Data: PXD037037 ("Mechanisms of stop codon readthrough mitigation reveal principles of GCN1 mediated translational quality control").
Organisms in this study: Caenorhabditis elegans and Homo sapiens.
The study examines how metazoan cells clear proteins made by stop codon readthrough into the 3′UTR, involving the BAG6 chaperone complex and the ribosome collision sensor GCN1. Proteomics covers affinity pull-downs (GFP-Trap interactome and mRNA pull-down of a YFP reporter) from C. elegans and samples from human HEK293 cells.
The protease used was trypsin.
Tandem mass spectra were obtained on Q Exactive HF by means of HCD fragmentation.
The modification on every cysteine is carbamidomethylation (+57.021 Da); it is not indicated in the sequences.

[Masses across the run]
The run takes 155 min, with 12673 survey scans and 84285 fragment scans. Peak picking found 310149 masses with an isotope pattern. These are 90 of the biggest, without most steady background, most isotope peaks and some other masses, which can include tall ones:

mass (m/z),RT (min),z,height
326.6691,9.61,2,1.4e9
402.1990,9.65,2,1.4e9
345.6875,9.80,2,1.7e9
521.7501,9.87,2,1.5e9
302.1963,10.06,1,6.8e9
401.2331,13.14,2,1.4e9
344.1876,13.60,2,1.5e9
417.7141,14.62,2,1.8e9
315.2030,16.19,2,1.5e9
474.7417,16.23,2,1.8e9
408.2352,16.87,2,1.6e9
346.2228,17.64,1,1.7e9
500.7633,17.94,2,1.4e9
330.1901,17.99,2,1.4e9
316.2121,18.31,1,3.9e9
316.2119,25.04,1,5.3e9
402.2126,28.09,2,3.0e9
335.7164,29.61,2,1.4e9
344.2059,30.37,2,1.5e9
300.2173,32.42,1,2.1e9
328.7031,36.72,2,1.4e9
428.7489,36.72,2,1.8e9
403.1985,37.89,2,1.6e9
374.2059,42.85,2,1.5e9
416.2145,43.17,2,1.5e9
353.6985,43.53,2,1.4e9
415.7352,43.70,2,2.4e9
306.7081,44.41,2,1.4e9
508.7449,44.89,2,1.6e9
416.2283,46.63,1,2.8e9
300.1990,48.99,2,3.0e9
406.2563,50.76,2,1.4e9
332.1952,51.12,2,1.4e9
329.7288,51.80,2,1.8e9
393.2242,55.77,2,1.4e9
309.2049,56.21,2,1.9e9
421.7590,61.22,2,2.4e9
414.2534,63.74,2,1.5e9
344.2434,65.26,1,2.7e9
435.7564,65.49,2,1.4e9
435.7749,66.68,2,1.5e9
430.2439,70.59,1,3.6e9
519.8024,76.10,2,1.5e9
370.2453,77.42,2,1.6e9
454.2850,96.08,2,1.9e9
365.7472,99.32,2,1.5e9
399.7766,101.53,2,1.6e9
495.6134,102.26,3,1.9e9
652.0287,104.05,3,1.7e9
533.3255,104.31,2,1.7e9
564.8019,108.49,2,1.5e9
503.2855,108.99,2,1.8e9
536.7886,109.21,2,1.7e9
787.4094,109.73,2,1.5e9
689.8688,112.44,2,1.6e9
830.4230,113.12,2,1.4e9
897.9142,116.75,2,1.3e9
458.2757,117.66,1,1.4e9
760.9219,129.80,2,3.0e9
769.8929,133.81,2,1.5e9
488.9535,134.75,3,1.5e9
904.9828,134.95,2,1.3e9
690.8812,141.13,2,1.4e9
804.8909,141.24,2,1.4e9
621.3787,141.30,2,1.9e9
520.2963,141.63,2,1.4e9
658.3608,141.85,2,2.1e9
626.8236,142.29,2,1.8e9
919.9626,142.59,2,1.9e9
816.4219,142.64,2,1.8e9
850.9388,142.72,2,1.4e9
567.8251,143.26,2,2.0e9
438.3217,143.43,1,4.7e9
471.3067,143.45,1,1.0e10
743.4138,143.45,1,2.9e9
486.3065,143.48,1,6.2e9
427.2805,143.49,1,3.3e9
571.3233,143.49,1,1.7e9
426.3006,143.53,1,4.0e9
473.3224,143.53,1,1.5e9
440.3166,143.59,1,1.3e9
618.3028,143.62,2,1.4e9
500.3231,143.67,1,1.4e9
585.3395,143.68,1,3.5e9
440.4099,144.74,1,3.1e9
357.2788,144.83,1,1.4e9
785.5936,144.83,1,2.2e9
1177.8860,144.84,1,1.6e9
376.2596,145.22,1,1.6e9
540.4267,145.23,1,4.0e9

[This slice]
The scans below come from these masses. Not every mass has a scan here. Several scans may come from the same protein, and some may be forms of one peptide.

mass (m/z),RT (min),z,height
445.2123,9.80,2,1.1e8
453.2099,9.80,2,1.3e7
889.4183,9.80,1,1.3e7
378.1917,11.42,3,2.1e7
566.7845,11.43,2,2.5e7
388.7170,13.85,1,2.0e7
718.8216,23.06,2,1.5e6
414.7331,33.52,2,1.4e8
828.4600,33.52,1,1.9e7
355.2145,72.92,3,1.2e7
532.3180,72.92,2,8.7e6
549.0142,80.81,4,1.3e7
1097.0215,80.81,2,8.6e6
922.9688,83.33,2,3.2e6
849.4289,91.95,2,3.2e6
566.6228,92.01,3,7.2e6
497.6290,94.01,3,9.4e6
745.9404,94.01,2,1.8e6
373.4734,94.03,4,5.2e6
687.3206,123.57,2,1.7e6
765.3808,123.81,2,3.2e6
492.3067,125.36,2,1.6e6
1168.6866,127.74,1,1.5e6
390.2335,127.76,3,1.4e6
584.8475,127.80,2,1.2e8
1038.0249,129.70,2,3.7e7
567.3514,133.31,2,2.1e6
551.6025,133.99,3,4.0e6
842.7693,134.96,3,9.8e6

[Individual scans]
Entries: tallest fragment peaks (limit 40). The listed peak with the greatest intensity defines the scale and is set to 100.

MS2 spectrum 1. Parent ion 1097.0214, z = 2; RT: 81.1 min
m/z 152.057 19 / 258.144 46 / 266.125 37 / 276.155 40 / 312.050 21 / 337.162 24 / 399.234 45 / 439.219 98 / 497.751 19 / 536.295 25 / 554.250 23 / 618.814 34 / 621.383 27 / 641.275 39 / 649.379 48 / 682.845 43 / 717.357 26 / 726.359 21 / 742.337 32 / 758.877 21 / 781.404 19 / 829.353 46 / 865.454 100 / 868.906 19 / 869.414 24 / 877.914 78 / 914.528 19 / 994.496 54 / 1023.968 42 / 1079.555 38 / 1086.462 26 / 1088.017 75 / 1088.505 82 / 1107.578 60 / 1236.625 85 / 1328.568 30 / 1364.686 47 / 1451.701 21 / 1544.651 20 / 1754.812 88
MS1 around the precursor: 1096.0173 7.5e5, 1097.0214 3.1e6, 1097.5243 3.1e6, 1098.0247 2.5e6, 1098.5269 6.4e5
Best candidate: RIEHITDEIEQSTSDYEK [very high]
Protein: Chaperonin homolog Hsp-60, mitochondrial (hsp-60, P50140)
Fragment annotation:
y2: 276.155
y3: 439.219
y4: 554.250
y5: 641.275
y6: 742.337
y7: 829.353
y9: 1086.462
y11: 1328.568
y13: 1544.651
b3: 399.234
b4: 536.295
b5: 649.379
b7: 865.454
b8: 994.496
b9: 1107.578
b10: 1236.625
b10(2+): 618.814
b11: 1364.686
b11(2+): 682.845
b12: 1451.701
b12(2+): 726.359
b15: 1754.812
b15(2+): 877.914
b17(2+): 1023.968
y2-H2O: 258.144
b12-H2O(2+): 717.357
b15-H2O(2+): 868.906
b15-NH3(2+): 869.414
a5: 621.383
p-H2O(2+): 1088.017
p-NH3(2+): 1088.505

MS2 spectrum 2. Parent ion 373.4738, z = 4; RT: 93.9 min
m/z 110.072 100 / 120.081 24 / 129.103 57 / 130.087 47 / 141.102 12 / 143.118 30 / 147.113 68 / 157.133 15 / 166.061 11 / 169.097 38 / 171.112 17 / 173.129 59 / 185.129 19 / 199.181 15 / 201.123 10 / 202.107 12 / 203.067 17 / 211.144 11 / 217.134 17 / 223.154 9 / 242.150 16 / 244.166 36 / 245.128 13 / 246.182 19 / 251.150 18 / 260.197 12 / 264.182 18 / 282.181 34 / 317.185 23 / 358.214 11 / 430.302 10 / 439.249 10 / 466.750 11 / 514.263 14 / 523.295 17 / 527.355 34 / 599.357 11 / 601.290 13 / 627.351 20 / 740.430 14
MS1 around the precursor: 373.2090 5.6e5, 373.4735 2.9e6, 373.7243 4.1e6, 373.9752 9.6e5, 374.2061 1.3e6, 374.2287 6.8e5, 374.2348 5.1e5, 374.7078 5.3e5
Best candidate: SLRDEILHPAIVK [very high]
Protein: Uncharacterized protein (CELE_F53F4.16, Q6BES8)
Fragment annotation:
y1: 147.113
y2: 246.182
y4: 430.302
y5: 527.355
y5(2+): 264.182
b2: 201.123
b5: 601.290
y1-H2O: 129.103
y1-NH3: 130.087
a2: 173.129
int PAI: 282.181
int LRDE: 514.263
H immonium: 110.072

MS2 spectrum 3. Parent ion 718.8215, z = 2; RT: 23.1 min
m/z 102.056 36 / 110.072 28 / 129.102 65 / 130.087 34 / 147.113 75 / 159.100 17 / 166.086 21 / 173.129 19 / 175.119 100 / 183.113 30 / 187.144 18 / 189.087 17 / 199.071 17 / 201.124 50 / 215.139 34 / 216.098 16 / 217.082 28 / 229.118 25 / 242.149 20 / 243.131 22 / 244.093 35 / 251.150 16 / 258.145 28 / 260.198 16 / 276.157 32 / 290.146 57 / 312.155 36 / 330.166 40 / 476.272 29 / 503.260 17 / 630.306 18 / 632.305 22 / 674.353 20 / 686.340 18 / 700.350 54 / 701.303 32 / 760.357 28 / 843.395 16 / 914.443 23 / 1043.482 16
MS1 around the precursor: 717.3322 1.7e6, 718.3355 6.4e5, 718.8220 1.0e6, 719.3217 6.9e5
Best candidate: ISEEAM(+15.99)QEQAER [very high]
Protein: Cytochrome c oxidase assembly factor 7 homolog (coa-7, Q23450)
Fragment annotation:
y1: 175.119
y4: 503.260
y5: 632.305
y6: 760.357
b2: 201.124
b3: 330.166
y7-CH4SO: 843.395
y9-CH4SO: 1043.482
b2-H2O: 183.113
b3-H2O: 312.155
a2: 173.129
E immonium: 102.056

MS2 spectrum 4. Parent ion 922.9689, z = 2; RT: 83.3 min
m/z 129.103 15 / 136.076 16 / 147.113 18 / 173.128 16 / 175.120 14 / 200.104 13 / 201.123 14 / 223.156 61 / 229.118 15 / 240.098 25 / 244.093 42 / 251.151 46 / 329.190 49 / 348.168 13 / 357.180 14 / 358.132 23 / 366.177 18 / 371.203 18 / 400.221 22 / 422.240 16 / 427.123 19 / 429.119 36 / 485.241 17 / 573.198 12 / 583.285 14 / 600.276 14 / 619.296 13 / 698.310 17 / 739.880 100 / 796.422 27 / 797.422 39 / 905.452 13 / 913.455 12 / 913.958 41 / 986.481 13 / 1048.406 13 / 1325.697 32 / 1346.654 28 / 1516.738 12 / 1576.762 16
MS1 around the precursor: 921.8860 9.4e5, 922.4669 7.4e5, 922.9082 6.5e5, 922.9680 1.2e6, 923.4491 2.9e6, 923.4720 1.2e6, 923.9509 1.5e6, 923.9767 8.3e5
Best candidate: HIDFSLQSPYGGGRPGR at M+1 [moderate]
Protein: Small ribosomal subunit protein uS4 (rps-9, Q20228), if the peptide is right
Fragment annotation:
y1: 175.120
y3: 329.190
y14(2+): 739.880
b2: 251.151
b3: 366.177
b5: 600.276
y10-NH3: 986.481
y15-NH3: 1576.762
b3-H2O: 348.168
a2: 223.156
p-H2O(2+): 913.455
p-NH3(2+): 913.958
int SL-CO: 173.128
int SL: 201.123
int ID: 229.118
Y immonium: 136.076

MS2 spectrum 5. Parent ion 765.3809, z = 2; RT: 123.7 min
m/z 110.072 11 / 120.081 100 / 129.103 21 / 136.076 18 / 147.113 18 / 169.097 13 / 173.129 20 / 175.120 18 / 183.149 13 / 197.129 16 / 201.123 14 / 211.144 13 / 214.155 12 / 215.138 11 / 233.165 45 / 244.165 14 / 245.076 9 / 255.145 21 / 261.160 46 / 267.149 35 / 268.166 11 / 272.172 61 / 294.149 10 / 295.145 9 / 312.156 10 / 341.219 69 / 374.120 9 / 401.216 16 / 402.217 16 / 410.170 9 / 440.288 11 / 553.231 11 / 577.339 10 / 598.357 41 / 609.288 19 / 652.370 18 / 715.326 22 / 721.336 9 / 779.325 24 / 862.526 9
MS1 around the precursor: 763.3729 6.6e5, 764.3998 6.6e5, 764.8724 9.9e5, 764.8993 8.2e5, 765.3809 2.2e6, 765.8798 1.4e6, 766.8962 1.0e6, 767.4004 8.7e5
Best candidate: FFDEEPIPDVPPK [high]
Fragment annotation:
y1: 147.113
y2: 244.165
y3: 341.219
y4: 440.288
y6: 652.370
b2: 295.145
b3: 410.170
y1-H2O: 129.103
a2: 267.149
int PDV: 312.156
int DEE: 374.120
F immonium: 120.081

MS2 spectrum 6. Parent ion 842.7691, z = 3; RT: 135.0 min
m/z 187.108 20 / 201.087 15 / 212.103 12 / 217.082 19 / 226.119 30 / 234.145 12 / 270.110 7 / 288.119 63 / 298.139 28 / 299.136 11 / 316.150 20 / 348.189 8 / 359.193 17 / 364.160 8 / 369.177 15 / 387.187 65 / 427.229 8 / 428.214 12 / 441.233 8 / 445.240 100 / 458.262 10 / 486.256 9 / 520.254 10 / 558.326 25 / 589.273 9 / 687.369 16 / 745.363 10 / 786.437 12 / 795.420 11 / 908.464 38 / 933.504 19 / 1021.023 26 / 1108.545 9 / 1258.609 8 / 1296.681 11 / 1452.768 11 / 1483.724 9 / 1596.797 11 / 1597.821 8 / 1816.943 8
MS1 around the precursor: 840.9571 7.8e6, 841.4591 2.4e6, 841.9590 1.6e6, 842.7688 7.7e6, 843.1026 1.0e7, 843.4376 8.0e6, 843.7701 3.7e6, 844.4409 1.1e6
Best candidate: VSEAVPQPEHGVYTVFVELPNSK [very high]
Protein: Methylmalonyl-CoA epimerase, mitochondrial (mce-1, G5EEG4)
Fragment annotation:
y2: 234.145
y3: 348.189
y4: 445.240
y5: 558.326
y6: 687.369
y7: 786.437
y8: 933.504
y11: 1296.681
y13: 1452.768
y14(2+): 795.420
y16(2+): 908.464
y18(2+): 1021.023
b2: 187.108
b3: 316.150
b4: 387.187
b5: 486.256
y4-H2O: 427.229
y4-NH3: 428.214
b3-H2O: 298.139
b4-H2O: 369.177
a4: 359.193
a5: 458.262
int EA: 201.087
int PN: 212.103
int SE: 217.082
int PQ: 226.119
int SEA-H2O: 270.110
int SEA: 288.119
int PNS: 299.136
int PEH: 364.160
int PEHGV: 520.254
int PQPEH: 589.273

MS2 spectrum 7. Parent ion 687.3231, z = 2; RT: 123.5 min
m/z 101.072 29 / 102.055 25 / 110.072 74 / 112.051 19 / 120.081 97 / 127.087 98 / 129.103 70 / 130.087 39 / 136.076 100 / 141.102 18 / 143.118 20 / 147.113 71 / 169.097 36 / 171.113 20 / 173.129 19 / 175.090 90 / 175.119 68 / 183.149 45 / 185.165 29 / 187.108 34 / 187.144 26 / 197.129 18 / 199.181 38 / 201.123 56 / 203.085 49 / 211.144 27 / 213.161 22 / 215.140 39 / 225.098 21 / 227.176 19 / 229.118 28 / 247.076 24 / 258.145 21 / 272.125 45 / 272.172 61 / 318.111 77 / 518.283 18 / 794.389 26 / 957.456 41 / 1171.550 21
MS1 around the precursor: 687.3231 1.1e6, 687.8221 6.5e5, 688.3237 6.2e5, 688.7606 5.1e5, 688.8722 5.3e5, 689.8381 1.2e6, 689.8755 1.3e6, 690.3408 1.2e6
Best candidate: AMDVYFEELEK [very high]
Protein: Ankyrin repeat-containing protein F37A4.4 (F37A4.4, P41882)
Fragment annotation:
y1: 147.113
y4: 518.283
y6: 794.389
y7: 957.456
y9: 1171.550
b2: 203.085
b3: 318.111
y1-H2O: 129.103
y1-NH3: 130.087
y2-H2O: 258.145
a2: 175.090
E immonium: 102.055
F immonium: 120.081
Y immonium: 136.076

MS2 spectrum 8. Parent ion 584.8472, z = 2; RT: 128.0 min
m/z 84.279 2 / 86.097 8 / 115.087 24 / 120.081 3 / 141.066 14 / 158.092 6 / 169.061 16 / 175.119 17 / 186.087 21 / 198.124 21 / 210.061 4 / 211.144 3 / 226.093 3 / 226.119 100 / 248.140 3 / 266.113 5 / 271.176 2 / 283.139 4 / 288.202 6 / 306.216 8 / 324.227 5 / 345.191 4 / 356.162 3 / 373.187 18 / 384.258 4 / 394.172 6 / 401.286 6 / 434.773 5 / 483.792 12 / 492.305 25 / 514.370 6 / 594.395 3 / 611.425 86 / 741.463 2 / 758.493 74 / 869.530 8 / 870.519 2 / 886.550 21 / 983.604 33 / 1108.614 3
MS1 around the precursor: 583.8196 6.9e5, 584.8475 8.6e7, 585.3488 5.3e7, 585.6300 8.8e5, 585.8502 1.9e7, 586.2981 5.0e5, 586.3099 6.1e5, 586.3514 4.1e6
Best candidate: ANPQFPILIR [very high]
Protein: NADH dehydrogenase [ubiquinone] 1 alpha subcomplex subunit 2 (ndua-2, Q9XWG2)
Fragment annotation:
y1: 175.119
y2: 288.202
y3: 401.286
y4: 514.370
y5: 611.425
y5(2+): 306.216
y6: 758.493
y7: 886.550
y8: 983.604
y8(2+): 492.305
b2: 186.087
b3: 283.139
y2-NH3: 271.176
y3-NH3: 384.258
y5-NH3: 594.395
y6-NH3: 741.463
y7-NH3: 869.530
y8-NH3(2+): 483.792
b2-NH3: 169.061
b3-NH3: 266.113
b4-NH3: 394.172
a2: 158.092
int PQ-CO: 198.124
int PI: 211.144
int PQ: 226.119
int PIL: 324.227
int PQF: 373.187
L/I immonium: 86.097
F immonium: 120.081

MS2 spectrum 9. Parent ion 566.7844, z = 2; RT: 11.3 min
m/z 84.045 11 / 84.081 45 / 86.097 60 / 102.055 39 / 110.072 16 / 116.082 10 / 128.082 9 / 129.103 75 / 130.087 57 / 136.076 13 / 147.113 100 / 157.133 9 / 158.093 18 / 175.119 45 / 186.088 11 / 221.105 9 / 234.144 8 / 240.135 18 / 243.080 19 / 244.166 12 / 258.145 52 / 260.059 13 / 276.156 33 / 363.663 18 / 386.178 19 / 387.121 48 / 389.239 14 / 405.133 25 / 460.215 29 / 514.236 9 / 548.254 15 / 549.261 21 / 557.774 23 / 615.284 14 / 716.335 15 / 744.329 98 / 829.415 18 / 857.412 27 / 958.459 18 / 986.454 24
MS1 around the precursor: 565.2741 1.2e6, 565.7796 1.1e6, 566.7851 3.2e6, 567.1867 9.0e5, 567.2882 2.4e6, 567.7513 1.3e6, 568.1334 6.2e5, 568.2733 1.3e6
Best candidate: GRGDQTEIEK [very high]
Protein: Chaperonin homolog Hsp-60, mitochondrial (hsp-60, P50140)
Fragment annotation:
y1: 147.113
y2: 276.156
y3: 389.239
b4: 386.178
b5: 514.236
b6: 615.284
b7: 744.329
b8: 857.412
b9: 986.454
y1-H2O: 129.103
y1-NH3: 130.087
y2-H2O: 258.145
b7-H2O(2+): 363.663
a7: 716.335
a8: 829.415
a9: 958.459
p-H2O(2+): 557.774
E-H2O immonium: 84.045
K-NH3 immonium: 84.081
L/I immonium: 86.097
E immonium: 102.055

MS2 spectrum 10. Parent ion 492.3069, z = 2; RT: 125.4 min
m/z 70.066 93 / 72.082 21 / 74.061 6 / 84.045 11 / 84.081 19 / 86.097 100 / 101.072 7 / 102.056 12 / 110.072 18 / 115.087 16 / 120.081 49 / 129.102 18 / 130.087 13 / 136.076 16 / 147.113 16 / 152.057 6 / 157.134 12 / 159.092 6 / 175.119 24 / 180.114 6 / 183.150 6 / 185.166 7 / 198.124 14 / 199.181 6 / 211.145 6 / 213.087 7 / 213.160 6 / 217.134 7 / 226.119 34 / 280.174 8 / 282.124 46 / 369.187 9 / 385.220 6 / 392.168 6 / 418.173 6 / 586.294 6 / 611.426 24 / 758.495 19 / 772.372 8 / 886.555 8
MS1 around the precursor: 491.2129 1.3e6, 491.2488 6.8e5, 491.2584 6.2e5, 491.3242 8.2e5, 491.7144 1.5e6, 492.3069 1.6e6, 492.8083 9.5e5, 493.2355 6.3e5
Compared with scan 8, this peptide measures about 185.08 Da lighter. Recurring here: scan 8's y1, y5, y6 and y7.
Best candidate: PQFPILIR [high]
Protein: NADH dehydrogenase [ubiquinone] 1 alpha subcomplex subunit 2 (ndua-2, Q9XWG2)
Fragment annotation:
y1: 175.119
y5: 611.426
y6: 758.495
y7: 886.555
b2: 226.119
a2: 198.124
int PI-CO: 183.150
int PI: 211.145
P immonium: 70.066
Q-NH3 immonium: 84.045
L/I immonium: 86.097
Q immonium: 101.072
F immonium: 120.081

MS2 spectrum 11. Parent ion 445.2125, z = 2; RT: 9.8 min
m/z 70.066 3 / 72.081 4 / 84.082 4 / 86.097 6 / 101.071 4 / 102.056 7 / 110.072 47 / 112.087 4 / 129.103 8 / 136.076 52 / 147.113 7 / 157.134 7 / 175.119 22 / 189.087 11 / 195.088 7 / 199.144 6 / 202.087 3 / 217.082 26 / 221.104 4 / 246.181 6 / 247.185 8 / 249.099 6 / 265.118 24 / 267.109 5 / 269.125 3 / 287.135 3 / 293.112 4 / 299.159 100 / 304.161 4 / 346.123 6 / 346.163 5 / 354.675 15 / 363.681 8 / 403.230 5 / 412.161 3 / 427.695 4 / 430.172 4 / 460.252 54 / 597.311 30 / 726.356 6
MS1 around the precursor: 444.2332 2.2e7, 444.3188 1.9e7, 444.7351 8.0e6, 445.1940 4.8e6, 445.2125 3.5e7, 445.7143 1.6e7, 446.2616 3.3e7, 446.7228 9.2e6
Best candidate: YEHGVER [very high]
Protein: NADH dehydrogenase [ubiquinone] 1 alpha subcomplex subunit 2 (ndua-2, Q9XWG2)
Fragment annotation:
y1: 175.119
y2: 304.161
y3: 403.230
y4: 460.252
y5: 597.311
y5(2+): 299.159
y6: 726.356
y6(2+): 363.681
b2: 293.112
b3: 430.172
y2-NH3: 287.135
y6-H2O(2+): 354.675
b3-H2O: 412.161
a2: 265.118
int HG: 195.088
int EH-H2O: 249.099
int EH: 267.109
V immonium: 72.081
E immonium: 102.056
H immonium: 110.072
R-NH3 immonium: 112.087
Y immonium: 136.076

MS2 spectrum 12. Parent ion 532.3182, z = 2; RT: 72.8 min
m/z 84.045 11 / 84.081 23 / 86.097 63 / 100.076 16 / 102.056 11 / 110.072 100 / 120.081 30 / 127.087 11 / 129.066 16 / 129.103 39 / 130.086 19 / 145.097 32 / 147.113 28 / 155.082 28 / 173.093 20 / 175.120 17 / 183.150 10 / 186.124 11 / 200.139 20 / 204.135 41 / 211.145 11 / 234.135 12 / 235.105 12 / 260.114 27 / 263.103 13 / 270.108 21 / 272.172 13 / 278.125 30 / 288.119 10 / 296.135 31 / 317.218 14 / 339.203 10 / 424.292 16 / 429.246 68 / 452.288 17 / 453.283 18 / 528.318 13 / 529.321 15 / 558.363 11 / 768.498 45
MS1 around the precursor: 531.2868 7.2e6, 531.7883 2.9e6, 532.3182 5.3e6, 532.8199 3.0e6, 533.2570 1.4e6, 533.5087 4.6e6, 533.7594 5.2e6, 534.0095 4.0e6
Best candidate: ASHPLAGLLGK [very high]
Protein: Methylmalonyl-CoA epimerase, mitochondrial (mce-1, G5EEG4)
Fragment annotation:
y1: 147.113
y2: 204.135
y3: 317.218
y6: 558.363
y8: 768.498
y9(2+): 453.283
b3: 296.135
y1-H2O: 129.103
y1-NH3: 130.086
y2-H2O: 186.124
b3-H2O: 278.125
int AG: 129.066
int PL-CO: 183.150
int PL: 211.145
int PLAG: 339.203
int PLAGL: 452.288
K-NH3 immonium: 84.081
L/I immonium: 86.097
H immonium: 110.072

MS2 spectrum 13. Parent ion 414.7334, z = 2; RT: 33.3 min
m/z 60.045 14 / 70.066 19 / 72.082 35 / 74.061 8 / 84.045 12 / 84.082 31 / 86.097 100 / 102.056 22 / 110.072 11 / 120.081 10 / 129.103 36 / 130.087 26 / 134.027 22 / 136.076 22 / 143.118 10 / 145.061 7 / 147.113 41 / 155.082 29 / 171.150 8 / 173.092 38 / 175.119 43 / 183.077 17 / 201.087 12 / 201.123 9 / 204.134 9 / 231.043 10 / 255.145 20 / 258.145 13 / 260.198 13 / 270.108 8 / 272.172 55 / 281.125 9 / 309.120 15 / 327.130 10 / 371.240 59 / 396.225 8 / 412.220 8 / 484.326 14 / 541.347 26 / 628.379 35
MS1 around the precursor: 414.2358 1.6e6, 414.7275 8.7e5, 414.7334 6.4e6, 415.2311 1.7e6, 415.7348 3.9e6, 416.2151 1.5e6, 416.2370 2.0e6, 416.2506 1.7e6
Best candidate: EASGIVPR [very high]
Protein: NADH dehydrogenase [ubiquinone] 1 alpha subcomplex subunit 2 (ndua-2, Q9XWG2)
Fragment annotation:
y1: 175.119
y2: 272.172
y3: 371.240
y4: 484.326
y5: 541.347
y6: 628.379
b2: 201.087
y2-NH3: 255.145
b2-H2O: 183.077
b3-H2O: 270.108
b4-H2O: 327.130
a1: 102.056
a2: 173.092
int SG: 145.061
int SGI: 258.145
S immonium: 60.045
P immonium: 70.066
V immonium: 72.082
E-H2O immonium: 84.045
L/I immonium: 86.097

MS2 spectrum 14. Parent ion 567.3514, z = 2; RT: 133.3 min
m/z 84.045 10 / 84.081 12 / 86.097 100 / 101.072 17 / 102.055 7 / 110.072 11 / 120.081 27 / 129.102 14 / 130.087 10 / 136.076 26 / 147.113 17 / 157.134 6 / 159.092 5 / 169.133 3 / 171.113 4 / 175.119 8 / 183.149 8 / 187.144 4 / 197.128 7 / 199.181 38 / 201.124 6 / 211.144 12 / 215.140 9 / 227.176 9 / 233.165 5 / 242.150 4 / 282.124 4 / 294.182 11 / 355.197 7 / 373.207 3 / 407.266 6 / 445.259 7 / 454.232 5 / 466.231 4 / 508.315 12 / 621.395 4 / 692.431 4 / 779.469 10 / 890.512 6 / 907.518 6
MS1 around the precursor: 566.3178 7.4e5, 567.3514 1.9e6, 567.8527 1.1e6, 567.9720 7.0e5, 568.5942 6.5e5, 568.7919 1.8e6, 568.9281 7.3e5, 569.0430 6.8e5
Best candidate: LLQSAITLFK [very high]
Protein: Ankyrin repeat-containing protein F37A4.4 (F37A4.4, P41882)
Fragment annotation:
y1: 147.113
y2: 294.182
y3: 407.266
y4: 508.315
y5: 621.395
y6: 692.431
y7: 779.469
y8: 907.518
b2: 227.176
y1-H2O: 129.102
y1-NH3: 130.087
y8-NH3: 890.512
y8-H2O(2+): 445.259
a2: 199.181
int IT-CO: 187.144
int IT-H2O: 197.128
int IT: 215.140
int LQ: 242.150
int SAIT: 373.207
Q-NH3 immonium: 84.045
K-NH3 immonium: 84.081
L/I immonium: 86.097
Q immonium: 101.072
F immonium: 120.081

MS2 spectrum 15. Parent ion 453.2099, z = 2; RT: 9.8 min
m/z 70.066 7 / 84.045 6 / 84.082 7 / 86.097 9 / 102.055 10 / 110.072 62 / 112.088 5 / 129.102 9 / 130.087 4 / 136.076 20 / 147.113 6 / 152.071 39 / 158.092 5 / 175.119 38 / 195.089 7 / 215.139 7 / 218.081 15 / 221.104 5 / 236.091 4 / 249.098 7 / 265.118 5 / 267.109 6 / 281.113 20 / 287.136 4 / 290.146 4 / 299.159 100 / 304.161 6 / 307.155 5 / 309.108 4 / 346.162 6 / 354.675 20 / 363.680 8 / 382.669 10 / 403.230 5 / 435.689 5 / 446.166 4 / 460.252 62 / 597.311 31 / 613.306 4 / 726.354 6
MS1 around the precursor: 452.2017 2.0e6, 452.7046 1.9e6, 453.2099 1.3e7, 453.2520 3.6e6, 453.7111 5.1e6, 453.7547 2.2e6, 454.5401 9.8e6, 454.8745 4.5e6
Best candidate: not identified

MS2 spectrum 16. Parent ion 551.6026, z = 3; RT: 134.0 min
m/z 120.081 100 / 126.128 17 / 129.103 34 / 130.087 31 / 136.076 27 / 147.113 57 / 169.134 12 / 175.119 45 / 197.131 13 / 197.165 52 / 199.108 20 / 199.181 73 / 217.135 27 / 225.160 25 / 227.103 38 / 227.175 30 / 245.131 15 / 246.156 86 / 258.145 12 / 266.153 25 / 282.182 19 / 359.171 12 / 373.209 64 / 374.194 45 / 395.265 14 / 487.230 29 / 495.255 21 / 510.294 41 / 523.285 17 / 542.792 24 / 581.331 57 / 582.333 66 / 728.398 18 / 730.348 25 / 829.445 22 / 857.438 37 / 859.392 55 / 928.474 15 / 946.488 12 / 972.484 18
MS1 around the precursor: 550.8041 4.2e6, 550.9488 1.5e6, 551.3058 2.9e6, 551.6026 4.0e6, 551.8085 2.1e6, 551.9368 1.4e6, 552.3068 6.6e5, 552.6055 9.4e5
Best candidate: PFNQFAESMAHVFK [low]
Protein: Ankyrin repeat-containing protein F37A4.4 (F37A4.4, P41882), if the peptide is right
Fragment annotation:
y1: 147.113
y3(2+): 197.131
b2: 245.131
b3: 359.171
b4: 487.230
y1-H2O: 129.103
y1-NH3: 130.087
a2: 217.135
F immonium: 120.081

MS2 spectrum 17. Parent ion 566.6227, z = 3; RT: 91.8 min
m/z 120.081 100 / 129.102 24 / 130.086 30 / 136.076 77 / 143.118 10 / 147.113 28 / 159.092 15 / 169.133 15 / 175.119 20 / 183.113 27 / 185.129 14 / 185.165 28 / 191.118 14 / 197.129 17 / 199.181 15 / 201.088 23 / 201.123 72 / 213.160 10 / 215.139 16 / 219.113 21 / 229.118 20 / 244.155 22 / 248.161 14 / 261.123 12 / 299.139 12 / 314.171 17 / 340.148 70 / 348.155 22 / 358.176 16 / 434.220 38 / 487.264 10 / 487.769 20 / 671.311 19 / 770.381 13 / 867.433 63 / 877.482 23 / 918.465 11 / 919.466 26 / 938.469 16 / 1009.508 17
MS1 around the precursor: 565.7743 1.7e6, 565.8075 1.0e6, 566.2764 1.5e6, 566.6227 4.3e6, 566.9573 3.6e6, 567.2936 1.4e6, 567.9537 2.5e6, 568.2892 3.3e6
Best candidate: EVFAEIAAPVENSHGK [high]
Protein: L-lactate dehydrogenase (ldh-1, Q27888)
Fragment annotation:
y1: 147.113
y6: 671.311
y7: 770.381
y8: 867.433
y8(2+): 434.220
y9: 938.469
y10: 1009.508
b2: 229.118
y1-H2O: 129.102
y1-NH3: 130.086
b3-H2O: 358.176
a2: 201.123
int PV-CO: 169.133
int IA: 185.129
int FA-CO: 191.118
int PV: 197.129
int AE: 201.088
int FA: 219.113
int AEI: 314.171
int FAE: 348.155
F immonium: 120.081

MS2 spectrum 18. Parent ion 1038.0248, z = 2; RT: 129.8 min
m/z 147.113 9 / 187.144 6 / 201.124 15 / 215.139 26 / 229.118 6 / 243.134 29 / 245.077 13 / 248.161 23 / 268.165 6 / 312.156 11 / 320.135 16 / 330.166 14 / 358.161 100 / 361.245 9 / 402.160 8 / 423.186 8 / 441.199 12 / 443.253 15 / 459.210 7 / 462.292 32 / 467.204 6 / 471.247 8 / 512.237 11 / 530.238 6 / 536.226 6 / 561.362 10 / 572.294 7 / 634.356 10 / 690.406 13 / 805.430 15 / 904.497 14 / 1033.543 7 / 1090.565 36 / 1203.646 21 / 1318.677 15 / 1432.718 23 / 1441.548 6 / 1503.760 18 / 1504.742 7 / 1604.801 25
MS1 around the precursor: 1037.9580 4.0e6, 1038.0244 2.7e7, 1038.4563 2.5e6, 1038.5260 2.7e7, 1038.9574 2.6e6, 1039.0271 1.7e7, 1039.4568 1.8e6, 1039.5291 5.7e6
Best candidate: IEDITANDLGEVDEVTITK [very high]
Protein: Chaperonin homolog Hsp-60, mitochondrial (hsp-60, P50140)
Fragment annotation:
y1: 147.113
y2: 248.161
y3: 361.245
y4: 462.292
y5: 561.362
y6: 690.406
y7: 805.430
y8: 904.497
y9: 1033.543
y10: 1090.565
y11: 1203.646
y12: 1318.677
y13: 1432.718
y14: 1503.760
y15: 1604.801
b2: 243.134
b3: 358.161
b4: 471.247
b5: 572.294
a2: 215.139
a3: 330.166
a4: 443.253
int VT: 201.124
int DI: 229.118
int ED: 245.077
int TAND: 402.160
int EDIT: 459.210

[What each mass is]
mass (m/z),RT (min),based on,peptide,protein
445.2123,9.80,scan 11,YEHGVER,ndua-2
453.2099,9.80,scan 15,unknown,-
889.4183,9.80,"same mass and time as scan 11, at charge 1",YEHGVER,ndua-2
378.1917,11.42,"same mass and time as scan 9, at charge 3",GRGDQTEIEK,hsp-60
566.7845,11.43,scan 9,GRGDQTEIEK,hsp-60
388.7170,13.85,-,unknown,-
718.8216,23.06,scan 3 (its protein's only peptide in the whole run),ISEEAM(+15.99)QEQAER,coa-7 (rests on one peptide)
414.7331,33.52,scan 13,EASGIVPR,ndua-2
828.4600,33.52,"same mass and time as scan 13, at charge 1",EASGIVPR,ndua-2
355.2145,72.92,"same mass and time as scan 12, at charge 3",ASHPLAGLLGK,mce-1
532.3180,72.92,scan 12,ASHPLAGLLGK,mce-1
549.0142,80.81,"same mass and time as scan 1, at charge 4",RIEHITDEIEQSTSDYEK,hsp-60
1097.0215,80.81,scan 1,RIEHITDEIEQSTSDYEK,hsp-60
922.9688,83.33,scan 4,HIDFSLQSPYGGGRPGR at M+1 (uncertain),"rps-9, if the peptide is right"
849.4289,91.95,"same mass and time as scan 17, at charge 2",EVFAEIAAPVENSHGK,ldh-1
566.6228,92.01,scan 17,EVFAEIAAPVENSHGK,ldh-1
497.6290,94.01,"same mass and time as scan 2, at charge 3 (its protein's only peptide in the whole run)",SLRDEILHPAIVK,Uncharacterized protein (Q6BES8) (rests on one peptide)
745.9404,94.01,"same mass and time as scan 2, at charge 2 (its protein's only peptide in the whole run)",SLRDEILHPAIVK,Uncharacterized protein (Q6BES8) (rests on one peptide)
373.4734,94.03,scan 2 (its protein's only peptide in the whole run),SLRDEILHPAIVK,Uncharacterized protein (Q6BES8) (rests on one peptide)
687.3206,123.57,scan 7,AMDVYFEELEK,F37A4.4
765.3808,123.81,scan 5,FFDEEPIPDVPPK,-
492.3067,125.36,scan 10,PQFPILIR,ndua-2
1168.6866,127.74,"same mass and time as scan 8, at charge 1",ANPQFPILIR,ndua-2
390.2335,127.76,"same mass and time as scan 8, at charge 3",ANPQFPILIR,ndua-2
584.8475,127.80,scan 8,ANPQFPILIR,ndua-2
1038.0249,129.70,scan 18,IEDITANDLGEVDEVTITK,hsp-60
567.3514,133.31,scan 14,LLQSAITLFK,F37A4.4
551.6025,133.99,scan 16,PFNQFAESMAHVFK (only a guess),"F37A4.4, if the peptide is right"
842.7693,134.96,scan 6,VSEAVPQPEHGVYTVFVELPNSK,mce-1

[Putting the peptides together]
- Scans 1, 9 and 18: 3 peptides of Chaperonin homolog Hsp-60, mitochondrial (hsp-60, P50140). These scans cover residues 325-343 and 351-378 of its 568 residues.
- Scans 6 and 12: 2 peptides of Methylmalonyl-CoA epimerase, mitochondrial (mce-1, G5EEG4). These scans cover residues 24-34 and 59-81 of its 162 residues.
- Scans 7 and 14: 2 peptides of Ankyrin repeat-containing protein F37A4.4 (F37A4.4, P41882). These scans cover residues 265-274 and 438-448 of its 1163 residues. Scan 16 may belong here too.
- Scans 8, 10, 11 and 13: 4 peptides of NADH dehydrogenase [ubiquinone] 1 alpha subcomplex subunit 2 (ndua-2, Q9XWG2). These scans cover residues 41-58 and 63-69 of its 92 residues.